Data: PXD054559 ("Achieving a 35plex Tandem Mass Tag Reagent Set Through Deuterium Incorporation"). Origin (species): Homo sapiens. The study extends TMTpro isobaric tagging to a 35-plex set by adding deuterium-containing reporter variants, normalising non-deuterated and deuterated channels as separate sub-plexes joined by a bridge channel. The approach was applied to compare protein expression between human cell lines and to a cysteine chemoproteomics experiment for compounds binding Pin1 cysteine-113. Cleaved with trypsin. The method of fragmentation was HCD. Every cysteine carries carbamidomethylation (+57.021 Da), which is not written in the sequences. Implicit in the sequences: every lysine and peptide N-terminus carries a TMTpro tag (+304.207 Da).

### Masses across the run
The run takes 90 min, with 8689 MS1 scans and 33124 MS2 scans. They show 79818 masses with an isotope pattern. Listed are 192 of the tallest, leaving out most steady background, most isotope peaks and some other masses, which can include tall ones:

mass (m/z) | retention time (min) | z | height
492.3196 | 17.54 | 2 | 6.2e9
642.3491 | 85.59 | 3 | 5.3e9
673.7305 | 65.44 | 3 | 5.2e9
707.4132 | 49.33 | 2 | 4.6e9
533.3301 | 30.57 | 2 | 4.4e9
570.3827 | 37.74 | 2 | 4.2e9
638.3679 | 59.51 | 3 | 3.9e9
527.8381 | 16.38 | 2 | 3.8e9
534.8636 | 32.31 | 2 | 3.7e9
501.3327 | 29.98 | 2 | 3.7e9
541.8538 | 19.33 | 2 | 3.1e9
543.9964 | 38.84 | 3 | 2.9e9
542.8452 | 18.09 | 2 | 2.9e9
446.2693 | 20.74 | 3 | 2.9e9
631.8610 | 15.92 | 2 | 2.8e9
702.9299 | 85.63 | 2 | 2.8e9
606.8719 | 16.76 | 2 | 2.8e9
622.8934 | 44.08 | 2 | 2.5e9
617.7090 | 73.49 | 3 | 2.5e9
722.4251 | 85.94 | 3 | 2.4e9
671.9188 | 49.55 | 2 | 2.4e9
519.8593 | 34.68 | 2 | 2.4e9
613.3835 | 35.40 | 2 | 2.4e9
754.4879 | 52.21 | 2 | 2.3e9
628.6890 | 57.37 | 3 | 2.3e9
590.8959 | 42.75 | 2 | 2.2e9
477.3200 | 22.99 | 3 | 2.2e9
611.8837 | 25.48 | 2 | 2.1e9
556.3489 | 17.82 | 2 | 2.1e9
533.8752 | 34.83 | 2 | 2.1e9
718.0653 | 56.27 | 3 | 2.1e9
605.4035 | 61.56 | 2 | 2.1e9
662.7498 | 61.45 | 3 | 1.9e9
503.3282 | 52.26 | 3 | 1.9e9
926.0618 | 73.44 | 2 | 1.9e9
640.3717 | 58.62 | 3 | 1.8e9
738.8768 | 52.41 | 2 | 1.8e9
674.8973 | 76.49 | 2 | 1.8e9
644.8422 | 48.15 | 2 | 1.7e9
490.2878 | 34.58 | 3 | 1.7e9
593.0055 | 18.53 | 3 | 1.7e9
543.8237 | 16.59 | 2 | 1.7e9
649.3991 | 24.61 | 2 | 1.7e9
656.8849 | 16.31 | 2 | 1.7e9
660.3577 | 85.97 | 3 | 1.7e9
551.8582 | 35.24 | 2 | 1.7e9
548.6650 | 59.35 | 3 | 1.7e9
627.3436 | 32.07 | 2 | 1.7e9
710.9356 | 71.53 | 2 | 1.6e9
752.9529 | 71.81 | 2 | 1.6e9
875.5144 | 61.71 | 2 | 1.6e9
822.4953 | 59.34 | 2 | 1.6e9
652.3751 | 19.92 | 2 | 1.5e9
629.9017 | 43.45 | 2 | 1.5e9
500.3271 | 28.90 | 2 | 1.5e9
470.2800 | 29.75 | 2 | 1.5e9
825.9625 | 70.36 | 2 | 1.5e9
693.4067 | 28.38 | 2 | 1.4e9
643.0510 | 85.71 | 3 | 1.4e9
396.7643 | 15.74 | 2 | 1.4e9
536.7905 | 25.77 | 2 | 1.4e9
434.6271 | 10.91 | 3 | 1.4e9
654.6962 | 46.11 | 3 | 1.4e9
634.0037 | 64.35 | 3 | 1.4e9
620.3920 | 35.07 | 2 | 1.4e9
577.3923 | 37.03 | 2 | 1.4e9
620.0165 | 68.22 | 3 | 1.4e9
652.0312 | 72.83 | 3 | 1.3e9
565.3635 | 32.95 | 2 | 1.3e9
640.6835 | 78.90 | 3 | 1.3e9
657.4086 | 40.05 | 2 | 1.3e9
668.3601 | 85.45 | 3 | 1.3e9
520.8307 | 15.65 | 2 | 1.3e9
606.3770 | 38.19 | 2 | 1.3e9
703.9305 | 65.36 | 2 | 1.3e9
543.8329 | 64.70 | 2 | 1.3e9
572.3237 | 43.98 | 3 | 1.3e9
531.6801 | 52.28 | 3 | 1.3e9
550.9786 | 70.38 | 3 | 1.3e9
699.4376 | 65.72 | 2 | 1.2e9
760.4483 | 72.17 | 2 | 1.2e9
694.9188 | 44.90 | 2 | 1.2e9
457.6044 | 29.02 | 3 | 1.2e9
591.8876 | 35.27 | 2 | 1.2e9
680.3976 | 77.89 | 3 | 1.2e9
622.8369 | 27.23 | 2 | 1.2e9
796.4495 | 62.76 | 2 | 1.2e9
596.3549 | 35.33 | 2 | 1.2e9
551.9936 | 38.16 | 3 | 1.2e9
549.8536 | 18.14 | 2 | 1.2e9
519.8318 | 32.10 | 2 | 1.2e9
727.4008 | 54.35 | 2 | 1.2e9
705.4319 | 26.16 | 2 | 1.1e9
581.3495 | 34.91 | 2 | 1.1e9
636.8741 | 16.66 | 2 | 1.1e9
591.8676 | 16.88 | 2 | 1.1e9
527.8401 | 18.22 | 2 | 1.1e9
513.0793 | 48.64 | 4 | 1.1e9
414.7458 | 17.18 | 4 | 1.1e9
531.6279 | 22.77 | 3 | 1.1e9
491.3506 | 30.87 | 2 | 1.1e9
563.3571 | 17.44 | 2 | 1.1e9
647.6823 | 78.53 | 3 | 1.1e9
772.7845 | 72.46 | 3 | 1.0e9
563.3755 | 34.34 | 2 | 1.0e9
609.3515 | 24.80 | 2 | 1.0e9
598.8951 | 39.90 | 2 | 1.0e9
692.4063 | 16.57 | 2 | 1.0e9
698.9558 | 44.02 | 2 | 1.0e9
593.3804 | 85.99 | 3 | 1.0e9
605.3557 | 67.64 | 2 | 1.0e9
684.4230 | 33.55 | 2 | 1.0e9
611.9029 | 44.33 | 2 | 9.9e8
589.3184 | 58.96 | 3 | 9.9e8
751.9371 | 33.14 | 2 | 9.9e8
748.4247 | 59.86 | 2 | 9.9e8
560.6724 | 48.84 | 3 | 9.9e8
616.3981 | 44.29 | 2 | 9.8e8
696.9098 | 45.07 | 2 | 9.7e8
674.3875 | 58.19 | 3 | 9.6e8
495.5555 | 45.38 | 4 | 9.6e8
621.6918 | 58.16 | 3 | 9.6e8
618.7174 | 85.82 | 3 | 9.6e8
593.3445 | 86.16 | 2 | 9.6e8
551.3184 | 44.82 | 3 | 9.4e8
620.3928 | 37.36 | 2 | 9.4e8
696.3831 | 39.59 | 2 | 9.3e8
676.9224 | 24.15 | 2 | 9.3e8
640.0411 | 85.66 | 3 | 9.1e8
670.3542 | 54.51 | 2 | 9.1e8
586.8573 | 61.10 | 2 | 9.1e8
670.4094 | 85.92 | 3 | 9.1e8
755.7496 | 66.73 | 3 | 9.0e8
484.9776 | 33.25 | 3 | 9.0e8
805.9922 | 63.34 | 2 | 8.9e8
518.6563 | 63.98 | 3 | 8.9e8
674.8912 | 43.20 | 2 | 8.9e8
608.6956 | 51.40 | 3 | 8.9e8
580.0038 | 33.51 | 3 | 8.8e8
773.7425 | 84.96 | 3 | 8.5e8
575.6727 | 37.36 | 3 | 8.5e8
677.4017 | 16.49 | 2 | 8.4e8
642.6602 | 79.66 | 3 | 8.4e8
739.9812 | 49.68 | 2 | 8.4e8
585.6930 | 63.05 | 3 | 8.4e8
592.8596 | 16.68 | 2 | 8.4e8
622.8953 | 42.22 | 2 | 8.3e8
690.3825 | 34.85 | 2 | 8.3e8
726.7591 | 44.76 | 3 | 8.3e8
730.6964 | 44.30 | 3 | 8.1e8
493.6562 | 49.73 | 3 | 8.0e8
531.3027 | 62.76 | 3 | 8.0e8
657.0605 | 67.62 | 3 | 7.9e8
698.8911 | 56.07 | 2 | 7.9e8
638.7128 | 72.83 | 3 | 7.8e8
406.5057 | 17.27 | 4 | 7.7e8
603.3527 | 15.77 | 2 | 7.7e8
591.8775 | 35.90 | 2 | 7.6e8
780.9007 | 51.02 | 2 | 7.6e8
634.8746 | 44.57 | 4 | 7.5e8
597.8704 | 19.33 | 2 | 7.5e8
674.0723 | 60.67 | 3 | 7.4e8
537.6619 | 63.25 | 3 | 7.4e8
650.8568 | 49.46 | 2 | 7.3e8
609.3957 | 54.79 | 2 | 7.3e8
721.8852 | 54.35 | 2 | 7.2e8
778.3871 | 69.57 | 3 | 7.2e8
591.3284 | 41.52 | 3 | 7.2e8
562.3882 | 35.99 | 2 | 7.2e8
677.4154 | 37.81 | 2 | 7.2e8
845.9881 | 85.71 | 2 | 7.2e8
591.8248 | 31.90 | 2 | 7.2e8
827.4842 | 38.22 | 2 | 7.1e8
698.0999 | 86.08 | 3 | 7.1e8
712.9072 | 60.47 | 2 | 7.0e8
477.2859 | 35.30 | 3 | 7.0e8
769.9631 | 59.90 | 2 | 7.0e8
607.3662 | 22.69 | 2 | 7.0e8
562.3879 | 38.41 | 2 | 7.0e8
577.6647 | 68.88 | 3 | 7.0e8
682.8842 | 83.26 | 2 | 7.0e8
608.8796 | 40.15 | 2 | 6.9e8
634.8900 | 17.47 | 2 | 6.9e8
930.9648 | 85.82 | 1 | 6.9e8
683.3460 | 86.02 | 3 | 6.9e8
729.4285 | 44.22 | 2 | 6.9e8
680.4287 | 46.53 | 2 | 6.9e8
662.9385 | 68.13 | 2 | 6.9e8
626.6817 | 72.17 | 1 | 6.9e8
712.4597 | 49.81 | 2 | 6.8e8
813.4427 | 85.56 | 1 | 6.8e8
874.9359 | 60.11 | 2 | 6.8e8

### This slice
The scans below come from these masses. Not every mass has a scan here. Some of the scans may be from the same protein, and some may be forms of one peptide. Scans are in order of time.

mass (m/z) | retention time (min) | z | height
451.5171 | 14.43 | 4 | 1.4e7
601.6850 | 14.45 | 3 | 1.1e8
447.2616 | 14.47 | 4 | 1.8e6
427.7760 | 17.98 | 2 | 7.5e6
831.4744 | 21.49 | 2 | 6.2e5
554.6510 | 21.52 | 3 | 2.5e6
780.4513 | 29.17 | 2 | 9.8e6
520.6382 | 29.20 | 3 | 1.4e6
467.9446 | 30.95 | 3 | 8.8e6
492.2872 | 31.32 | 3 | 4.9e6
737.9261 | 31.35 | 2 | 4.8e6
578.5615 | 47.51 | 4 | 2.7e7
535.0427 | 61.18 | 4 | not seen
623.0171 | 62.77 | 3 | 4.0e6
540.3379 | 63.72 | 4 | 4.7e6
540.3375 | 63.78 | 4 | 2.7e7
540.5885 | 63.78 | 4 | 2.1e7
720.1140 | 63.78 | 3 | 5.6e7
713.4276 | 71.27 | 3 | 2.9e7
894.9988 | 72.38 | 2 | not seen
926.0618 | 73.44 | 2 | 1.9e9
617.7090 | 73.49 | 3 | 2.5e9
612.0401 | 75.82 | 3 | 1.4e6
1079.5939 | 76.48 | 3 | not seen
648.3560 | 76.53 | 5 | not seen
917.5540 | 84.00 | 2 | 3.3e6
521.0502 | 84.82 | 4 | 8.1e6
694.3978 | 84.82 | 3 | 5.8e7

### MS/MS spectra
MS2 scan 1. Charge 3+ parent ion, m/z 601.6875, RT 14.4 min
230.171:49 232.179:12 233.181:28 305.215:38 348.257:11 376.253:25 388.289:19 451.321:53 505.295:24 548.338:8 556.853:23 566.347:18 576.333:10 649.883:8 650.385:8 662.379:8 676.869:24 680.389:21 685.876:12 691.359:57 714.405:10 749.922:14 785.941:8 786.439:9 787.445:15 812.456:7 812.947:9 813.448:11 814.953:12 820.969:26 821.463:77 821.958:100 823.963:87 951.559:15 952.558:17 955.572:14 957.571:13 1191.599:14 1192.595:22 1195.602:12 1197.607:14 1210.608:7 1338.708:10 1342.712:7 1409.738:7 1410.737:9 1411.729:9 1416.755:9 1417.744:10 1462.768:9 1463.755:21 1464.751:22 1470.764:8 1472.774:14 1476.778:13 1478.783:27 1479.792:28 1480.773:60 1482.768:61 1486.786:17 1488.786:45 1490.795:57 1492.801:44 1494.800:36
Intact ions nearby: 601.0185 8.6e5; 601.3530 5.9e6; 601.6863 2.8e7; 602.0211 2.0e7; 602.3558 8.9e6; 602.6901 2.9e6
Likeliest peptide: AEADKNDK (very high, 99%)
From: Heat shock protein HSP 90-beta (HSP90AB1, P08238) (or a close relative)
Interpreted peaks: 305.215 is intact tag | 348.257 is a1+ | 376.253 is b1+ | 451.321 is y1+ | 505.295 is b2+ | 548.338 is a3+ | 556.853 is y4++ | 566.347 is y2+ | 576.333 is b3+ | 649.883 is y6++ | 650.385 is y6++ iso1 | 662.379 is y3-H2O+ | 676.869 is b7++ | 680.389 is y3+ | 691.359 is b4+ | 714.405 is y7++

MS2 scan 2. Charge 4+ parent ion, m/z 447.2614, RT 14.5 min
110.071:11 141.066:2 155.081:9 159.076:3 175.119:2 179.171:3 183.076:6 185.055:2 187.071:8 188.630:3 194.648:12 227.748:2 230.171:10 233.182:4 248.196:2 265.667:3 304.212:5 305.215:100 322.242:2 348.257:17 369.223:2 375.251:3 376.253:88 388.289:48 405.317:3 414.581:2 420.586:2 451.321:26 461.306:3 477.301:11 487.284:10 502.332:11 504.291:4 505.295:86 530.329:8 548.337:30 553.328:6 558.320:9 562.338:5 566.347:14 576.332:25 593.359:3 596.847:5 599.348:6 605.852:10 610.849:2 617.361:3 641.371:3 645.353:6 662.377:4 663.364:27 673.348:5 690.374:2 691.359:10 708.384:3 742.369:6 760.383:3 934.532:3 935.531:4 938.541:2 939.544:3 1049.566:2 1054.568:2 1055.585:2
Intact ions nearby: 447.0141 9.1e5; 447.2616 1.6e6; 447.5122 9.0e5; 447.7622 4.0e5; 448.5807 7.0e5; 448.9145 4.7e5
Relative to scan 1, this peptide measures about 17.02 Da lighter. The peaks in common include scan 1's b1+, b2+, b3+, b4+, y1+ and y2+. Shifted by that mass, divided by the ion's charge: that scan's y3+ to 663.364, y4++ to 548.337, y6++ to 641.371.
Likeliest peptide: AEADKN(-nh3)DK (high, 90%)
From: Heat shock protein HSP 90-beta (HSP90AB1, P08238) (or a close relative)
Interpreted peaks: 159.076 is AD-CO internal | 187.071 is AD internal | 305.215 is intact tag | 348.257 is a1+ | 376.253 is b1+ | 451.321 is y1+ | 477.301 is a2+ | 487.284 is b2-H2O+ | 502.332 is KN(-nh3)-CO internal | 505.295 is b2+ | 530.329 is KN(-nh3) internal | 548.337 is y4++ | 553.328 is b5-H2O++ | 558.320 is b3-H2O+ | 562.338 is b5++ | 566.347 is y2+ | 576.332 is b3+ | 596.847 is y5-H2O++ | 605.852 is y5++ | 610.849 is b6++ | 641.371 is y6++ | 645.353 is y3-H2O+ | 663.364 is y3+ | 673.348 is b4-H2O+ | 691.359 is b4+ | 760.383 is DKN(-nh3)D internal

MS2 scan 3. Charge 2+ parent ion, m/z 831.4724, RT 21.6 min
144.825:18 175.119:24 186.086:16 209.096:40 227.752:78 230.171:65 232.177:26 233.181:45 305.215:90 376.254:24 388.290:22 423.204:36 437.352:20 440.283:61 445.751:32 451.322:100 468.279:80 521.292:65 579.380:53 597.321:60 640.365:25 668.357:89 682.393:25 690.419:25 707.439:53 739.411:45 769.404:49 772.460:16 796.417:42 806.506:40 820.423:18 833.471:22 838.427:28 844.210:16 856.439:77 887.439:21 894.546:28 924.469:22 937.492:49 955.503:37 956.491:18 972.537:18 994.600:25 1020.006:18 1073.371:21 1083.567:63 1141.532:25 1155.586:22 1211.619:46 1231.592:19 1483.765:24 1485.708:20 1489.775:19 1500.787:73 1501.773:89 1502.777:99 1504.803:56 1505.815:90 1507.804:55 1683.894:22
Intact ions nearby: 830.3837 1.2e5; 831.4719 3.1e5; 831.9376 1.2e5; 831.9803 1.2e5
Likeliest peptide: YEATSVQQK (very high, 99%)
From: Torsin-1A-interacting protein 1 (TOR1AIP1, Q5JTV8)
Interpreted peaks: 305.215 is intact tag | 440.283 is a1+ | 451.322 is y1+ | 468.279 is b1+ | 579.380 is y2+ | 597.321 is b2+ | 640.365 is a3+ | 668.357 is b3+ | 690.419 is y3-NH3+ | 707.439 is y3+ | 769.404 is b4+ | 806.506 is y4+ | 838.427 is b5-H2O+ | 856.439 is b5+ | 937.492 is b6-H2O+ | 955.503 is b6+ | 1083.567 is b7+ | 1211.619 is b8+

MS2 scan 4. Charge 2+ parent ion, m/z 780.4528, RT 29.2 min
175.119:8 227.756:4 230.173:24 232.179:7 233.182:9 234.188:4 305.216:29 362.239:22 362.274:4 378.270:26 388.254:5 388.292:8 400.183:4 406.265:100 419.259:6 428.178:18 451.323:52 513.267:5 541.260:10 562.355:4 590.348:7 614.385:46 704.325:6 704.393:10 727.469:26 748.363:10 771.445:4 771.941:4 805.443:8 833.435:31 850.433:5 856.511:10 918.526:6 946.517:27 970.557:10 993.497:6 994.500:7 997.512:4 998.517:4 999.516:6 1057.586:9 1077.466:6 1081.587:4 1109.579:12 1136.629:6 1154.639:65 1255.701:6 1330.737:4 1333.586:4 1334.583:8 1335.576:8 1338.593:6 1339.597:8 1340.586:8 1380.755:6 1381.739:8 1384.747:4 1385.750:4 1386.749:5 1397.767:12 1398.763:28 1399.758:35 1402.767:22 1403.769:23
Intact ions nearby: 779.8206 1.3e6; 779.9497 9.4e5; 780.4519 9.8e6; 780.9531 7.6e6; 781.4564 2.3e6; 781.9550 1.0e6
Likeliest peptide: TPSNELYK (very high, 99%)
From: Programmed cell death 6-interacting protein (PDCD6IP, Q8WUM4)
Interpreted peaks: 305.216 is intact tag | 378.270 is a1+ | 406.265 is b1+ | 428.178 is PSNE internal | 451.323 is y1+ | 541.260 is PSNEL internal | 562.355 is a3+ | 590.348 is b3+ | 614.385 is y2+ | 704.325 is PSNELY internal | 704.393 is b4+ | 727.469 is y3+ | 771.445 is precursor-H2O++ | 771.941 is precursor-NH3++ | 805.443 is a5+ | 833.435 is b5+ | 856.511 is y4+ | 918.526 is a6+ | 946.517 is b6+ | 970.557 is y5+ | 1057.586 is y6+ | 1081.587 is a7+ | 1109.579 is b7+ | 1136.629 is y7-H2O+ | 1154.639 is y7+

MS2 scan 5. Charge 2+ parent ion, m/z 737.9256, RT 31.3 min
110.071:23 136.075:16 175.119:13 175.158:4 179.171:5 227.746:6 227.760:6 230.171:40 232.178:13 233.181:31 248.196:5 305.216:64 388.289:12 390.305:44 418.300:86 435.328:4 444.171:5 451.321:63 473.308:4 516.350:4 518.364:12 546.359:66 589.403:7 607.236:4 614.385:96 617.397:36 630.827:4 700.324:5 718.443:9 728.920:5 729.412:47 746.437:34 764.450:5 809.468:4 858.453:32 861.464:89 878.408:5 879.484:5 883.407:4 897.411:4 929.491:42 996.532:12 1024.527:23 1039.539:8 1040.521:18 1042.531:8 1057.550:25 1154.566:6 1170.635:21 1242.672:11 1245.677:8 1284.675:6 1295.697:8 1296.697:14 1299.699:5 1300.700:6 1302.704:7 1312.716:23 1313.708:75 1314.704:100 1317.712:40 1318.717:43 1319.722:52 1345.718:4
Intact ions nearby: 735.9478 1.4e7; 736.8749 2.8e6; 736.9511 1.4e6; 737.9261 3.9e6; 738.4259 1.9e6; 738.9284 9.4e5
Likeliest peptide: LQAEDYK (very high, 99%)
From: Sphingomyelin phosphodiesterase 4 (SMPD4, Q9NXE4)
Interpreted peaks: 136.075 is imm Y | 305.216 is intact tag | 390.305 is a1+ | 418.300 is b1+ | 444.171 is QAED internal | 451.321 is y1+ | 518.364 is a2+ | 546.359 is b2+ | 589.403 is a3+ | 614.385 is y2+ | 617.397 is b3+ | 718.443 is a4+ | 728.920 is precursor-H2O++ | 729.412 is y3+ | 746.437 is b4+ | 858.453 is y4+ | 861.464 is b5+ | 929.491 is y5+ | 996.532 is a6+ | 1024.527 is b6+ | 1039.539 is y6-H2O+ | 1040.521 is y6-NH3+ | 1057.550 is y6+

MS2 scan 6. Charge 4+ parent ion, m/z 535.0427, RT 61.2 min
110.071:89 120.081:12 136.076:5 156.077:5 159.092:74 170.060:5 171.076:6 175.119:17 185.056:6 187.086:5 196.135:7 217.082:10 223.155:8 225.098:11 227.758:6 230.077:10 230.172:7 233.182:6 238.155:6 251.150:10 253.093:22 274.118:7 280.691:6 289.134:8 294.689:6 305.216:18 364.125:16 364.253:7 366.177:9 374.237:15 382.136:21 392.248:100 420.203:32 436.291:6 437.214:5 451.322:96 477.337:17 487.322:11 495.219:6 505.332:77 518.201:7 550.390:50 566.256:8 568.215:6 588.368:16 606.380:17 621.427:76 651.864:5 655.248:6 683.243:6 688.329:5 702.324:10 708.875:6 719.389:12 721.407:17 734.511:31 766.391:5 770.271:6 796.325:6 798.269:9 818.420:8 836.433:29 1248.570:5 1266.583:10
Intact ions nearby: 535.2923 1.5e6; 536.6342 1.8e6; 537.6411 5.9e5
Likeliest peptide: SLTN(deam)DWEDHLAVK (very high, 99%)
From: Heat shock protein HSP 90-beta (HSP90AB1, P08238) (or a close relative)
Interpreted peaks: 110.071 is imm H | 159.092 is imm W | 217.082 is TN(deam) internal | 223.155 is HL-CO internal | 225.098 is DH-CO internal | 251.150 is HL internal | 253.093 is DH internal | 305.216 is intact tag | 364.125 is EDH-H2O internal | 364.253 is a1+ | 366.177 is DHL internal | 382.136 is EDH internal | 392.248 is b1+ | 436.291 is y5++ | 437.214 is DHLA internal | 451.322 is y1+ | 477.337 is a2+ | 487.322 is b2-H2O+ | 495.219 is EDHL internal | 505.332 is b2+ | 550.390 is y2+ | 568.215 is WEDH internal | 588.368 is b3-H2O+ | 606.380 is b3+ | 621.427 is y3+ | 702.324 is b9++ | 708.875 is y9++ | 721.407 is b4+ | 734.511 is y4+ | 766.391 is y10++ | 818.420 is b5-H2O+ | 836.433 is b5+ | 1248.570 is b8-H2O+ | 1266.583 is b8+

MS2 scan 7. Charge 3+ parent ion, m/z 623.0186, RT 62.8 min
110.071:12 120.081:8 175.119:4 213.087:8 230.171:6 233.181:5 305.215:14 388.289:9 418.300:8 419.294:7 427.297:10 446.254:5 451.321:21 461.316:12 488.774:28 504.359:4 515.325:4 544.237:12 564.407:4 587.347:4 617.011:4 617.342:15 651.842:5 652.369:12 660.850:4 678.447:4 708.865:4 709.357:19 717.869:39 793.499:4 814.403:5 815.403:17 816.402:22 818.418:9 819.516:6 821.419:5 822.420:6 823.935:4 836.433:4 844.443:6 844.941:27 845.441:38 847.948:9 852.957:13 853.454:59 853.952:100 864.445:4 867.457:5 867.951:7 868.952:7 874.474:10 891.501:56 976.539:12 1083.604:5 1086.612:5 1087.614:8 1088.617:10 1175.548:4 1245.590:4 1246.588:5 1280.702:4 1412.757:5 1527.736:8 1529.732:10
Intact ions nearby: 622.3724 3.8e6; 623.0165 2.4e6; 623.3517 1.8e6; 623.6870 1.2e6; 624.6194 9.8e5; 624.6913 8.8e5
Likeliest peptide: no peptide assigned

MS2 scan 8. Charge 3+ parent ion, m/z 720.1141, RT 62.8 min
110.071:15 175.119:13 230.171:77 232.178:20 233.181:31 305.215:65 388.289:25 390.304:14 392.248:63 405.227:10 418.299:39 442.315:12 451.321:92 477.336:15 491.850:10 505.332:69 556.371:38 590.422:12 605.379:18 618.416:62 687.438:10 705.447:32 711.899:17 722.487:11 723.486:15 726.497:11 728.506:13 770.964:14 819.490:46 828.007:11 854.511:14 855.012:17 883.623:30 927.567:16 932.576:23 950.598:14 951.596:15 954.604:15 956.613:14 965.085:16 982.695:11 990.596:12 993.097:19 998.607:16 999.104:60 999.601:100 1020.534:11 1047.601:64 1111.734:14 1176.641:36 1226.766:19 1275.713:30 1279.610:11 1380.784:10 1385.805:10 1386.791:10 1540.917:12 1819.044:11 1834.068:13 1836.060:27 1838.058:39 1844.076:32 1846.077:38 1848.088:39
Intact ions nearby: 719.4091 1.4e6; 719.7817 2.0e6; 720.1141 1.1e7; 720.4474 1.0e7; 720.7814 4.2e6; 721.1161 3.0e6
Likeliest peptide: SLLSNLDEVKK (very high, 99%)
From: Programmed cell death 6-interacting protein (PDCD6IP, Q8WUM4)
Interpreted peaks: 305.215 is intact tag | 392.248 is b1+ | 442.315 is y2++ | 451.321 is y1+ | 477.336 is a2+ | 491.850 is y3++ | 505.332 is b2+ | 556.371 is y4++ | 590.422 is a3+ | 618.416 is b3+ | 687.438 is b4-H2O+ | 705.447 is b4+ | 770.964 is y8++ | 819.490 is b5+ | 854.511 is b10++ | 855.012 is b10++ iso1 | 883.623 is y2+ | 932.576 is b6+ | 982.695 is y3+ | 1047.601 is b7+ | 1111.734 is y4+ | 1176.641 is b8+ | 1226.766 is y5+ | 1275.713 is b9+ | 1540.917 is y8+

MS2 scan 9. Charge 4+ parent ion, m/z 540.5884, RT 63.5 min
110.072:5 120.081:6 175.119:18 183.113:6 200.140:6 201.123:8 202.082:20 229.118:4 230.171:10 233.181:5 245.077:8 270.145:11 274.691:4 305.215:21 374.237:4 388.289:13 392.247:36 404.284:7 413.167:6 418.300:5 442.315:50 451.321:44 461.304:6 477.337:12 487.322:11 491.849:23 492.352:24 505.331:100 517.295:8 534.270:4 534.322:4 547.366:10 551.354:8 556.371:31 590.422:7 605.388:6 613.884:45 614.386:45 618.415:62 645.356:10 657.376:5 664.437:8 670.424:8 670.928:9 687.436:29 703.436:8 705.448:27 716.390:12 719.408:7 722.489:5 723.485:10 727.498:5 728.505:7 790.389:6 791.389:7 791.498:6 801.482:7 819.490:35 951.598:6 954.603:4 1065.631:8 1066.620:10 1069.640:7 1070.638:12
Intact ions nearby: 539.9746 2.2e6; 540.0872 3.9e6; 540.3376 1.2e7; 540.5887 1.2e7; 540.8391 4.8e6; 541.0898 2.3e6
Likeliest peptide: SLLSNLDEVKK isolated at M+1 (very high, 99%)
From: Programmed cell death 6-interacting protein (PDCD6IP, Q8WUM4)
Interpreted peaks: 183.113 is LS-H2O internal | 201.123 is LS internal | 202.082 is SN internal | 229.118 is LD internal | 245.077 is DE internal | 305.215 is intact tag | 392.247 is b1+ | 442.315 is y2++ | 451.321 is y1+ | 477.337 is a2+ | 487.322 is b2-H2O+ | 491.849 is y3++ | 492.352 is y3++ iso1 | 505.331 is b2+ | 547.366 is y4-H2O++ | 556.371 is y4++ | 590.422 is a3+ | 613.884 is y5++ | 614.386 is y5++ iso1 | 618.415 is b3+ | 670.424 is y6++ | 670.928 is y6++ iso1 | 687.436 is b4-H2O+ | 705.448 is b4+ | 791.498 is a5+ | 801.482 is b5-H2O+ | 819.490 is b5+

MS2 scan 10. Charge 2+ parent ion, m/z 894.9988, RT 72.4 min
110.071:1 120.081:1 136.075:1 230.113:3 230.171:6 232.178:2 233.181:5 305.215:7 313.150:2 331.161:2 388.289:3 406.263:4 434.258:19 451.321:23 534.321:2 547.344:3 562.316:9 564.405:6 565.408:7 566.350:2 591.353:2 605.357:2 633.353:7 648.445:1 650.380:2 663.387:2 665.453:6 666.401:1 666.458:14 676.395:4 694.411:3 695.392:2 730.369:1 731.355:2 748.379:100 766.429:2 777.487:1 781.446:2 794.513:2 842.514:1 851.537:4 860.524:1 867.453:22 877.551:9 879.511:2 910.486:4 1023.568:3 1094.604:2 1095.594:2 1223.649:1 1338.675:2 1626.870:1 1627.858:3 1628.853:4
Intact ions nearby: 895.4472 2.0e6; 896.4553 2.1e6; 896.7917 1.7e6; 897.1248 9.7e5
Likeliest peptide: ELFSELAEDK (very high, 99%)
From: Heat shock protein HSP 90-beta (HSP90AB1, P08238)
Interpreted peaks: 120.081 is imm F | 305.215 is intact tag | 406.263 is a1+ | 434.258 is b1+ | 451.321 is y1+ | 547.344 is b2+ | 566.350 is y2+ | 676.395 is b3-H2O+ | 694.411 is b3+ | 695.392 is y3+ | 766.429 is y4+ | 781.446 is b4+ | 879.511 is y5+ | 910.486 is b5+ | 1023.568 is b6+ | 1094.604 is b7+ | 1095.594 is y7+ | 1223.649 is b8+ | 1338.675 is b9+

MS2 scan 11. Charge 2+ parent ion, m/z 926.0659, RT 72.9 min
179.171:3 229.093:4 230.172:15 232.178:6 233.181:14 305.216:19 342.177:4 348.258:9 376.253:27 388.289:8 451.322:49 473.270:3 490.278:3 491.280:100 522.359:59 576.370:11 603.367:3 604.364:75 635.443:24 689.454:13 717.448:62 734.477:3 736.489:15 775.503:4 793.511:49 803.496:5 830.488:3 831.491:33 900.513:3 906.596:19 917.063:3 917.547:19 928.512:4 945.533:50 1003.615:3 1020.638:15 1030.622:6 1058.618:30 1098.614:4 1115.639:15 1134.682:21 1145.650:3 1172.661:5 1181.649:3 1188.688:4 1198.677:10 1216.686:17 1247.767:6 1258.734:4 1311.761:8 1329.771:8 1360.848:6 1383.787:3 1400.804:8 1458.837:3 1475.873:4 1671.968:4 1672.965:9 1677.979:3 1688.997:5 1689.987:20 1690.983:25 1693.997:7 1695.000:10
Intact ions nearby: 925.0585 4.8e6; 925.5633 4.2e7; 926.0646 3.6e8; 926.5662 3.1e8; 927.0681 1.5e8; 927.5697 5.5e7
Likeliest peptide: ADLINNLGTIAK (very high, 99%)
From: Heat shock protein HSP 90-beta (HSP90AB1, P08238) (or a close relative)
Interpreted peaks: 229.093 is NN internal | 305.216 is intact tag | 342.177 is INN internal | 348.258 is a1+ | 376.253 is b1+ | 451.322 is y1+ | 473.270 is b2-H2O+ | 491.280 is b2+ | 522.359 is y2+ | 576.370 is a3+ | 604.364 is b3+ | 635.443 is y3+ | 689.454 is a4+ | 717.448 is b4+ | 736.489 is y4+ | 775.503 is y5-H2O+ | 793.511 is y5+ | 803.496 is a5+ | 831.491 is b5+ | 906.596 is y6+ | 917.063 is precursor-H2O++ | 917.547 is precursor-NH3++ | 928.512 is b6-NH3+ | 945.533 is b6+ | 1003.615 is y7-NH3+ | 1020.638 is y7+ | 1030.622 is a7+ | 1058.618 is b7+ | 1098.614 is b8-NH3+ | 1115.639 is b8+ | 1134.682 is y8+ | 1188.688 is a9+ | 1198.677 is b9-H2O+ | 1216.686 is b9+ | 1247.767 is y9+ | 1311.761 is b10-H2O+ | 1329.771 is b10+ | 1360.848 is y10+ | 1383.787 is b11-NH3+ | 1400.804 is b11+ | 1475.873 is y11+

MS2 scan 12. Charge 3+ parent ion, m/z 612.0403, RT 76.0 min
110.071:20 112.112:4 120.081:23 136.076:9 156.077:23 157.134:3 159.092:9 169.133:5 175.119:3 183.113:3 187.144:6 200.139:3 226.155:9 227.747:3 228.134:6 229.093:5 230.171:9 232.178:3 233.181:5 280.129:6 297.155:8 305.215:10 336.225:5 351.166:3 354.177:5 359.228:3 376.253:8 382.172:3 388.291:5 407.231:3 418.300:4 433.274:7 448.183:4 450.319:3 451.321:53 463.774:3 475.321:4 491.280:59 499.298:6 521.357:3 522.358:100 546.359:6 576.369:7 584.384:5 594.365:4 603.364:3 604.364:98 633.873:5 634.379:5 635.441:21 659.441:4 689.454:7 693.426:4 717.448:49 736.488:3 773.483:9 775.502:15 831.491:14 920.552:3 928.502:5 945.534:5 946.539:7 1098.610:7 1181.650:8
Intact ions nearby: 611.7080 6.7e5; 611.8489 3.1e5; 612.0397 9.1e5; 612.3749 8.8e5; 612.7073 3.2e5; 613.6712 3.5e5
Likeliest peptide: ADLINN(-nh3)LGTIAK (very low, 35%); else other (moderate, 65%)
From: Heat shock protein HSP 90-beta (HSP90AB1, P08238) (or a close relative), if the peptide is right
Interpreted peaks: 200.139 is IN-CO internal | 228.134 is IN internal | 305.215 is intact tag | 376.253 is b1+ | 382.172 is NN(-nh3)LG internal | 451.321 is y1+ | 491.280 is b2+ | 522.358 is y2+ | 576.369 is a3+ | 604.364 is b3+ | 635.441 is y3+ | 689.454 is a4+ | 717.448 is b4+ | 736.488 is y4+ | 775.502 is y5-H2O+ | 831.491 is b5+ | 928.502 is b6+ | 1098.610 is b8+ | 1181.650 is b9-H2O+

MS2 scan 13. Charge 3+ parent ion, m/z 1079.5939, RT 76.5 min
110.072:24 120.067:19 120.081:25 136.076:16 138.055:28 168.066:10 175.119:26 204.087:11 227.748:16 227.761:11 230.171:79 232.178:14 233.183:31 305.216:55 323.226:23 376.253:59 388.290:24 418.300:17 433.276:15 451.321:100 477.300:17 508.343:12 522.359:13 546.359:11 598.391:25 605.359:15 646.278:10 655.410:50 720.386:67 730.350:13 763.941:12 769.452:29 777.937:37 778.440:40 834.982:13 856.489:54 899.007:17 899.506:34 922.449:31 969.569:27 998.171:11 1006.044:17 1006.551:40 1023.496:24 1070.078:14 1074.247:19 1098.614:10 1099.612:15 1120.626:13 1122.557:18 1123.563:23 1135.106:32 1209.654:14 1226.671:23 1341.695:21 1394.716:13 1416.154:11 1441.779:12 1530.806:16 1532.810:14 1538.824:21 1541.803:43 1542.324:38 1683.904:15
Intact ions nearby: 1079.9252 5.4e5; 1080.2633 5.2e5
Likeliest peptide: ATQDSDTVKLEVDQELSNGFK (very high, 99%)
From: Torsin-1A-interacting protein 1 (TOR1AIP1, Q5JTV8)
Interpreted peaks: 120.081 is imm F | 305.216 is intact tag | 376.253 is b1+ | 451.321 is y1+ | 477.300 is b2+ | 598.391 is y2+ | 605.359 is b3+ | 655.410 is y3+ | 720.386 is b4+ | 769.452 is y4+ | 777.937 is b9++ | 778.440 is b9++ iso1 | 856.489 is y5+ | 899.007 is b11++ | 899.506 is b11++ iso1 | 922.449 is b6+ | 969.569 is y6+ | 1006.044 is b13++ | 1023.496 is b7+ | 1070.078 is b14++ | 1098.614 is y7+ | 1122.557 is b8+ | 1123.563 is b8+ iso1 | 1209.654 is y8-NH3+ | 1226.671 is y8+ | 1341.695 is y9+

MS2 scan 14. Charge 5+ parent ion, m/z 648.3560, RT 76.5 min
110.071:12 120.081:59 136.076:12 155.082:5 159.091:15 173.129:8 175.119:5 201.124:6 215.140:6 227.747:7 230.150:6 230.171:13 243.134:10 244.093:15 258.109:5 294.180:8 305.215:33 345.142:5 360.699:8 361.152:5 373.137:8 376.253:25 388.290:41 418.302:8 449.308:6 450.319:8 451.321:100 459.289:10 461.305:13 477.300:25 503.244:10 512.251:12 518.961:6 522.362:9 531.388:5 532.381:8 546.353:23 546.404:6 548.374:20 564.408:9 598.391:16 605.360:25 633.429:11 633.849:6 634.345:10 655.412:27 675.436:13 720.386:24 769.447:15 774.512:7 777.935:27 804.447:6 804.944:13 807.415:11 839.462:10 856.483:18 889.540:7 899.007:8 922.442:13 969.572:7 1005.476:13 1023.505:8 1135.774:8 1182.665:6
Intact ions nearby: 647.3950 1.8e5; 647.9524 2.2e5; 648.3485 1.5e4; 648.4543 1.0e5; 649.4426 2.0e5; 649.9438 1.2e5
Likeliest peptide: ATQDSDTVKLEVDQELSNGFK isolated at M+1 (very high, 98%)
From: Torsin-1A-interacting protein 1 (TOR1AIP1, Q5JTV8)
Interpreted peaks: 120.081 is imm F | 173.129 is TV-CO internal | 201.124 is TV internal | 215.140 is LE-CO internal | 243.134 is LE internal | 244.093 is QD internal | 258.109 is QE internal | 305.215 is intact tag | 345.142 is TQD internal | 373.137 is DQE internal | 376.253 is b1+ | 449.308 is a2+ | 451.321 is y1+ | 459.289 is b2-H2O+ | 477.300 is b2+ | 532.381 is VK internal | 598.391 is y2+ | 605.360 is b3+ | 633.429 is TVK internal | 655.412 is y3+ | 675.436 is KLE internal | 720.386 is b4+ | 769.447 is y4+ | 774.512 is VKLE internal | 777.935 is b9++ | 807.415 is b5+ | 839.462 is y5-NH3+ | 856.483 is y5+ | 899.007 is b11++ | 922.442 is b6+ | 969.572 is y6+ | 1005.476 is b7-H2O+ | 1023.505 is b7+

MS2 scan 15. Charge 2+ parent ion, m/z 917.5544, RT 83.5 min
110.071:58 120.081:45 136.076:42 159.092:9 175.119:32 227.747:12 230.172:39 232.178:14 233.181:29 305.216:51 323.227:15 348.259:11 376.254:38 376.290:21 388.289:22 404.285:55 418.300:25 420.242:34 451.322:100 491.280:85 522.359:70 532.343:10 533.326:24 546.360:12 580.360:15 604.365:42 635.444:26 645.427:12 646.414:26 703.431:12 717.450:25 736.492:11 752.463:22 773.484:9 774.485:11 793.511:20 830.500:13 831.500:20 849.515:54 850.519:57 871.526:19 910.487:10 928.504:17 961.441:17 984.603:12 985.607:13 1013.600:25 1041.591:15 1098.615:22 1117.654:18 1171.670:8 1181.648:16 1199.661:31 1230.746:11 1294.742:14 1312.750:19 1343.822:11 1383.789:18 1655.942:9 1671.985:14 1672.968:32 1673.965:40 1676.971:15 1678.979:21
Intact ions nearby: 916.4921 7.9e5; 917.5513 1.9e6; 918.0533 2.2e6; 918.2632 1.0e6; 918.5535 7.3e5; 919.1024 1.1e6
Against scan 11, the neutral mass is about 17.02 Da lighter. The peaks in common include scan 11's b3+, b4+, b5+, y1+, y2+, y3+, y4+ and y5+. Shifted by that mass: scan 11's b6+ to 928.504, b7+ to 1041.591, b8+ to 1098.615, b9+ to 1199.661, b10+ to 1312.750.
Likeliest peptide: ADLINN(-nh3)LGTIAK (moderate, 70%); else other (very low, 30%)
From: Heat shock protein HSP 90-beta (HSP90AB1, P08238) (or a close relative), if the peptide is right
Interpreted peaks: 305.216 is intact tag | 348.259 is a1+ | 376.254 is b1+ | 451.322 is y1+ | 491.280 is b2+ | 522.359 is y2+ | 604.365 is b3+ | 635.444 is y3+ | 717.450 is b4+ | 736.492 is y4+ | 793.511 is y5+ | 831.500 is b5+ | 928.504 is b6+ | 985.607 is y7-H2O+ | 1013.600 is a7+ | 1041.591 is b7+ | 1098.615 is b8+ | 1117.654 is y8+ | 1171.670 is a9+ | 1181.648 is b9-H2O+ | 1199.661 is b9+ | 1230.746 is y9+ | 1294.742 is b10-H2O+ | 1312.750 is b10+ | 1343.822 is y10+ | 1383.789 is b11+

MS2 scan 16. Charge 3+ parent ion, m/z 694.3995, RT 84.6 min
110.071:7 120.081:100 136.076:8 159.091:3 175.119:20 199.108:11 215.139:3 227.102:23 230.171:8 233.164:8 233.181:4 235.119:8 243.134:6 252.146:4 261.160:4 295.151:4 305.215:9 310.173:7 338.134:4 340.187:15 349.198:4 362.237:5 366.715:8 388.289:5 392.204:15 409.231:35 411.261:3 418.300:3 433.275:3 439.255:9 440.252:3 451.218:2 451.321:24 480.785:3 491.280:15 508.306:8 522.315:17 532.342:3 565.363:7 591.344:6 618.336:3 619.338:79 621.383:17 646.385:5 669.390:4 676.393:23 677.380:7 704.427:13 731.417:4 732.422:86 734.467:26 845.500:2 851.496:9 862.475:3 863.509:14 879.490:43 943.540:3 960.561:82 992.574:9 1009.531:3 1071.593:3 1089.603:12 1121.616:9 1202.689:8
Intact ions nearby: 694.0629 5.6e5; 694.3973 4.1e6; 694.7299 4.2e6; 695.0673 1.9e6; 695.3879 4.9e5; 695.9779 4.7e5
Likeliest peptide: GEQLFLEPELVIPHR (very high, 99%)
From: Sphingomyelin phosphodiesterase 4 (SMPD4, Q9NXE4)
Interpreted peaks: 110.071 is imm H | 120.081 is imm F | 175.119 is y1+ | 199.108 is EP-CO internal | 215.139 is LE-CO internal | 227.102 is EP internal | 233.164 is LF-CO internal | 235.119 is PH internal | 243.134 is LE internal | 261.160 is LF internal | 295.151 is y2-NH3+ | 305.215 is intact tag | 340.187 is LEP internal | 362.237 is b1+ | 392.204 is y3-NH3+ | 409.231 is y3+ | 439.255 is PELV internal | 480.785 is y8++ | 491.280 is b2+ | 522.315 is y4+ | 591.344 is a3+ | 619.338 is b3+ | 621.383 is y5+ | 704.427 is a4+ | 732.422 is b4+ | 734.467 is y6+ | 845.500 is y7-H2O+ | 851.496 is a5+ | 863.509 is y7+ | 879.490 is b5+ | 943.540 is y8-NH3+ | 960.561 is y8+ | 992.574 is b6+ | 1071.593 is y9-H2O+ | 1089.603 is y9+ | 1121.616 is b7+ | 1202.689 is y10+

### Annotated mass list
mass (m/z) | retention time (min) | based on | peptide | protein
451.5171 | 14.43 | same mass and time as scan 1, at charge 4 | AEADKNDK | HSP90AB1 (or a close relative)
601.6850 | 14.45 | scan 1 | AEADKNDK | HSP90AB1 (or a close relative)
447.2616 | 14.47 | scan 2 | AEADKN(-nh3)DK | HSP90AB1 (or a close relative)
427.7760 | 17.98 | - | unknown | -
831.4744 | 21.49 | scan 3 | YEATSVQQK | TOR1AIP1
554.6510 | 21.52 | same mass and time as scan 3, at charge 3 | YEATSVQQK | TOR1AIP1
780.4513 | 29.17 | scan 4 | TPSNELYK | PDCD6IP
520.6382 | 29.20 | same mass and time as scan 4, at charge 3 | TPSNELYK | PDCD6IP
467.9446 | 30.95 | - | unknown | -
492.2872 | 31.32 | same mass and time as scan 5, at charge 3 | LQAEDYK | SMPD4
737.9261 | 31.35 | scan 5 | LQAEDYK | SMPD4
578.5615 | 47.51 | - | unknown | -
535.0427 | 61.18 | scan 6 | SLTN(deam)DWEDHLAVK | HSP90AB1 (or a close relative)
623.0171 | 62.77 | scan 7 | unknown | -
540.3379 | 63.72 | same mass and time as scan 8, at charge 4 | SLLSNLDEVKK | PDCD6IP
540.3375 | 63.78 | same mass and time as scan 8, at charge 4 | SLLSNLDEVKK | PDCD6IP
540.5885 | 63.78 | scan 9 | SLLSNLDEVKK isolated at M+1 | PDCD6IP
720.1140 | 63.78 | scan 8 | SLLSNLDEVKK | PDCD6IP
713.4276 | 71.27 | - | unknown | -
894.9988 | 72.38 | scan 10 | ELFSELAEDK | HSP90AB1
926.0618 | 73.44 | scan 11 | ADLINNLGTIAK | HSP90AB1 (or a close relative)
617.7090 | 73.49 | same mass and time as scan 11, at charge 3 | ADLINNLGTIAK | HSP90AB1 (or a close relative)
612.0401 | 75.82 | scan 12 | ADLINN(-nh3)LGTIAK (only a guess) | HSP90AB1 (or a close relative), if the peptide is right
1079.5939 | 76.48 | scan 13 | ATQDSDTVKLEVDQELSNGFK | TOR1AIP1
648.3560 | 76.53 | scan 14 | ATQDSDTVKLEVDQELSNGFK isolated at M+1 | TOR1AIP1
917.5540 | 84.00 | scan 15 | ADLINN(-nh3)LGTIAK (uncertain) | HSP90AB1 (or a close relative), if the peptide is right
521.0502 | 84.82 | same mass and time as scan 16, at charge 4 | GEQLFLEPELVIPHR | SMPD4
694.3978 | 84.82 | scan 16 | GEQLFLEPELVIPHR | SMPD4

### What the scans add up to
- Scans 1, 2, 6, 10 and 11: 4 peptides of Heat shock protein HSP 90-beta (HSP90AB1, P08238). These scans cover residues 96-107, 307-319, 414-423 and 642-649 of its 724 residues. 3 of the peptides could also come from a close relative. Scans 12 and 15 may belong here too.
- Scans 3, 13 and 14: 2 peptides of Torsin-1A-interacting protein 1 (TOR1AIP1, Q5JTV8). These scans cover residues 203-211 and 450-470 of its 583 residues.
- Scans 4, 8 and 9: 2 peptides of Programmed cell death 6-interacting protein (PDCD6IP, Q8WUM4). These scans cover residues 479-486 and 554-564 of its 868 residues.
- Scans 5 and 16: 2 peptides of Sphingomyelin phosphodiesterase 4 (SMPD4, Q9NXE4). These scans cover residues 139-145 and 524-538 of its 866 residues.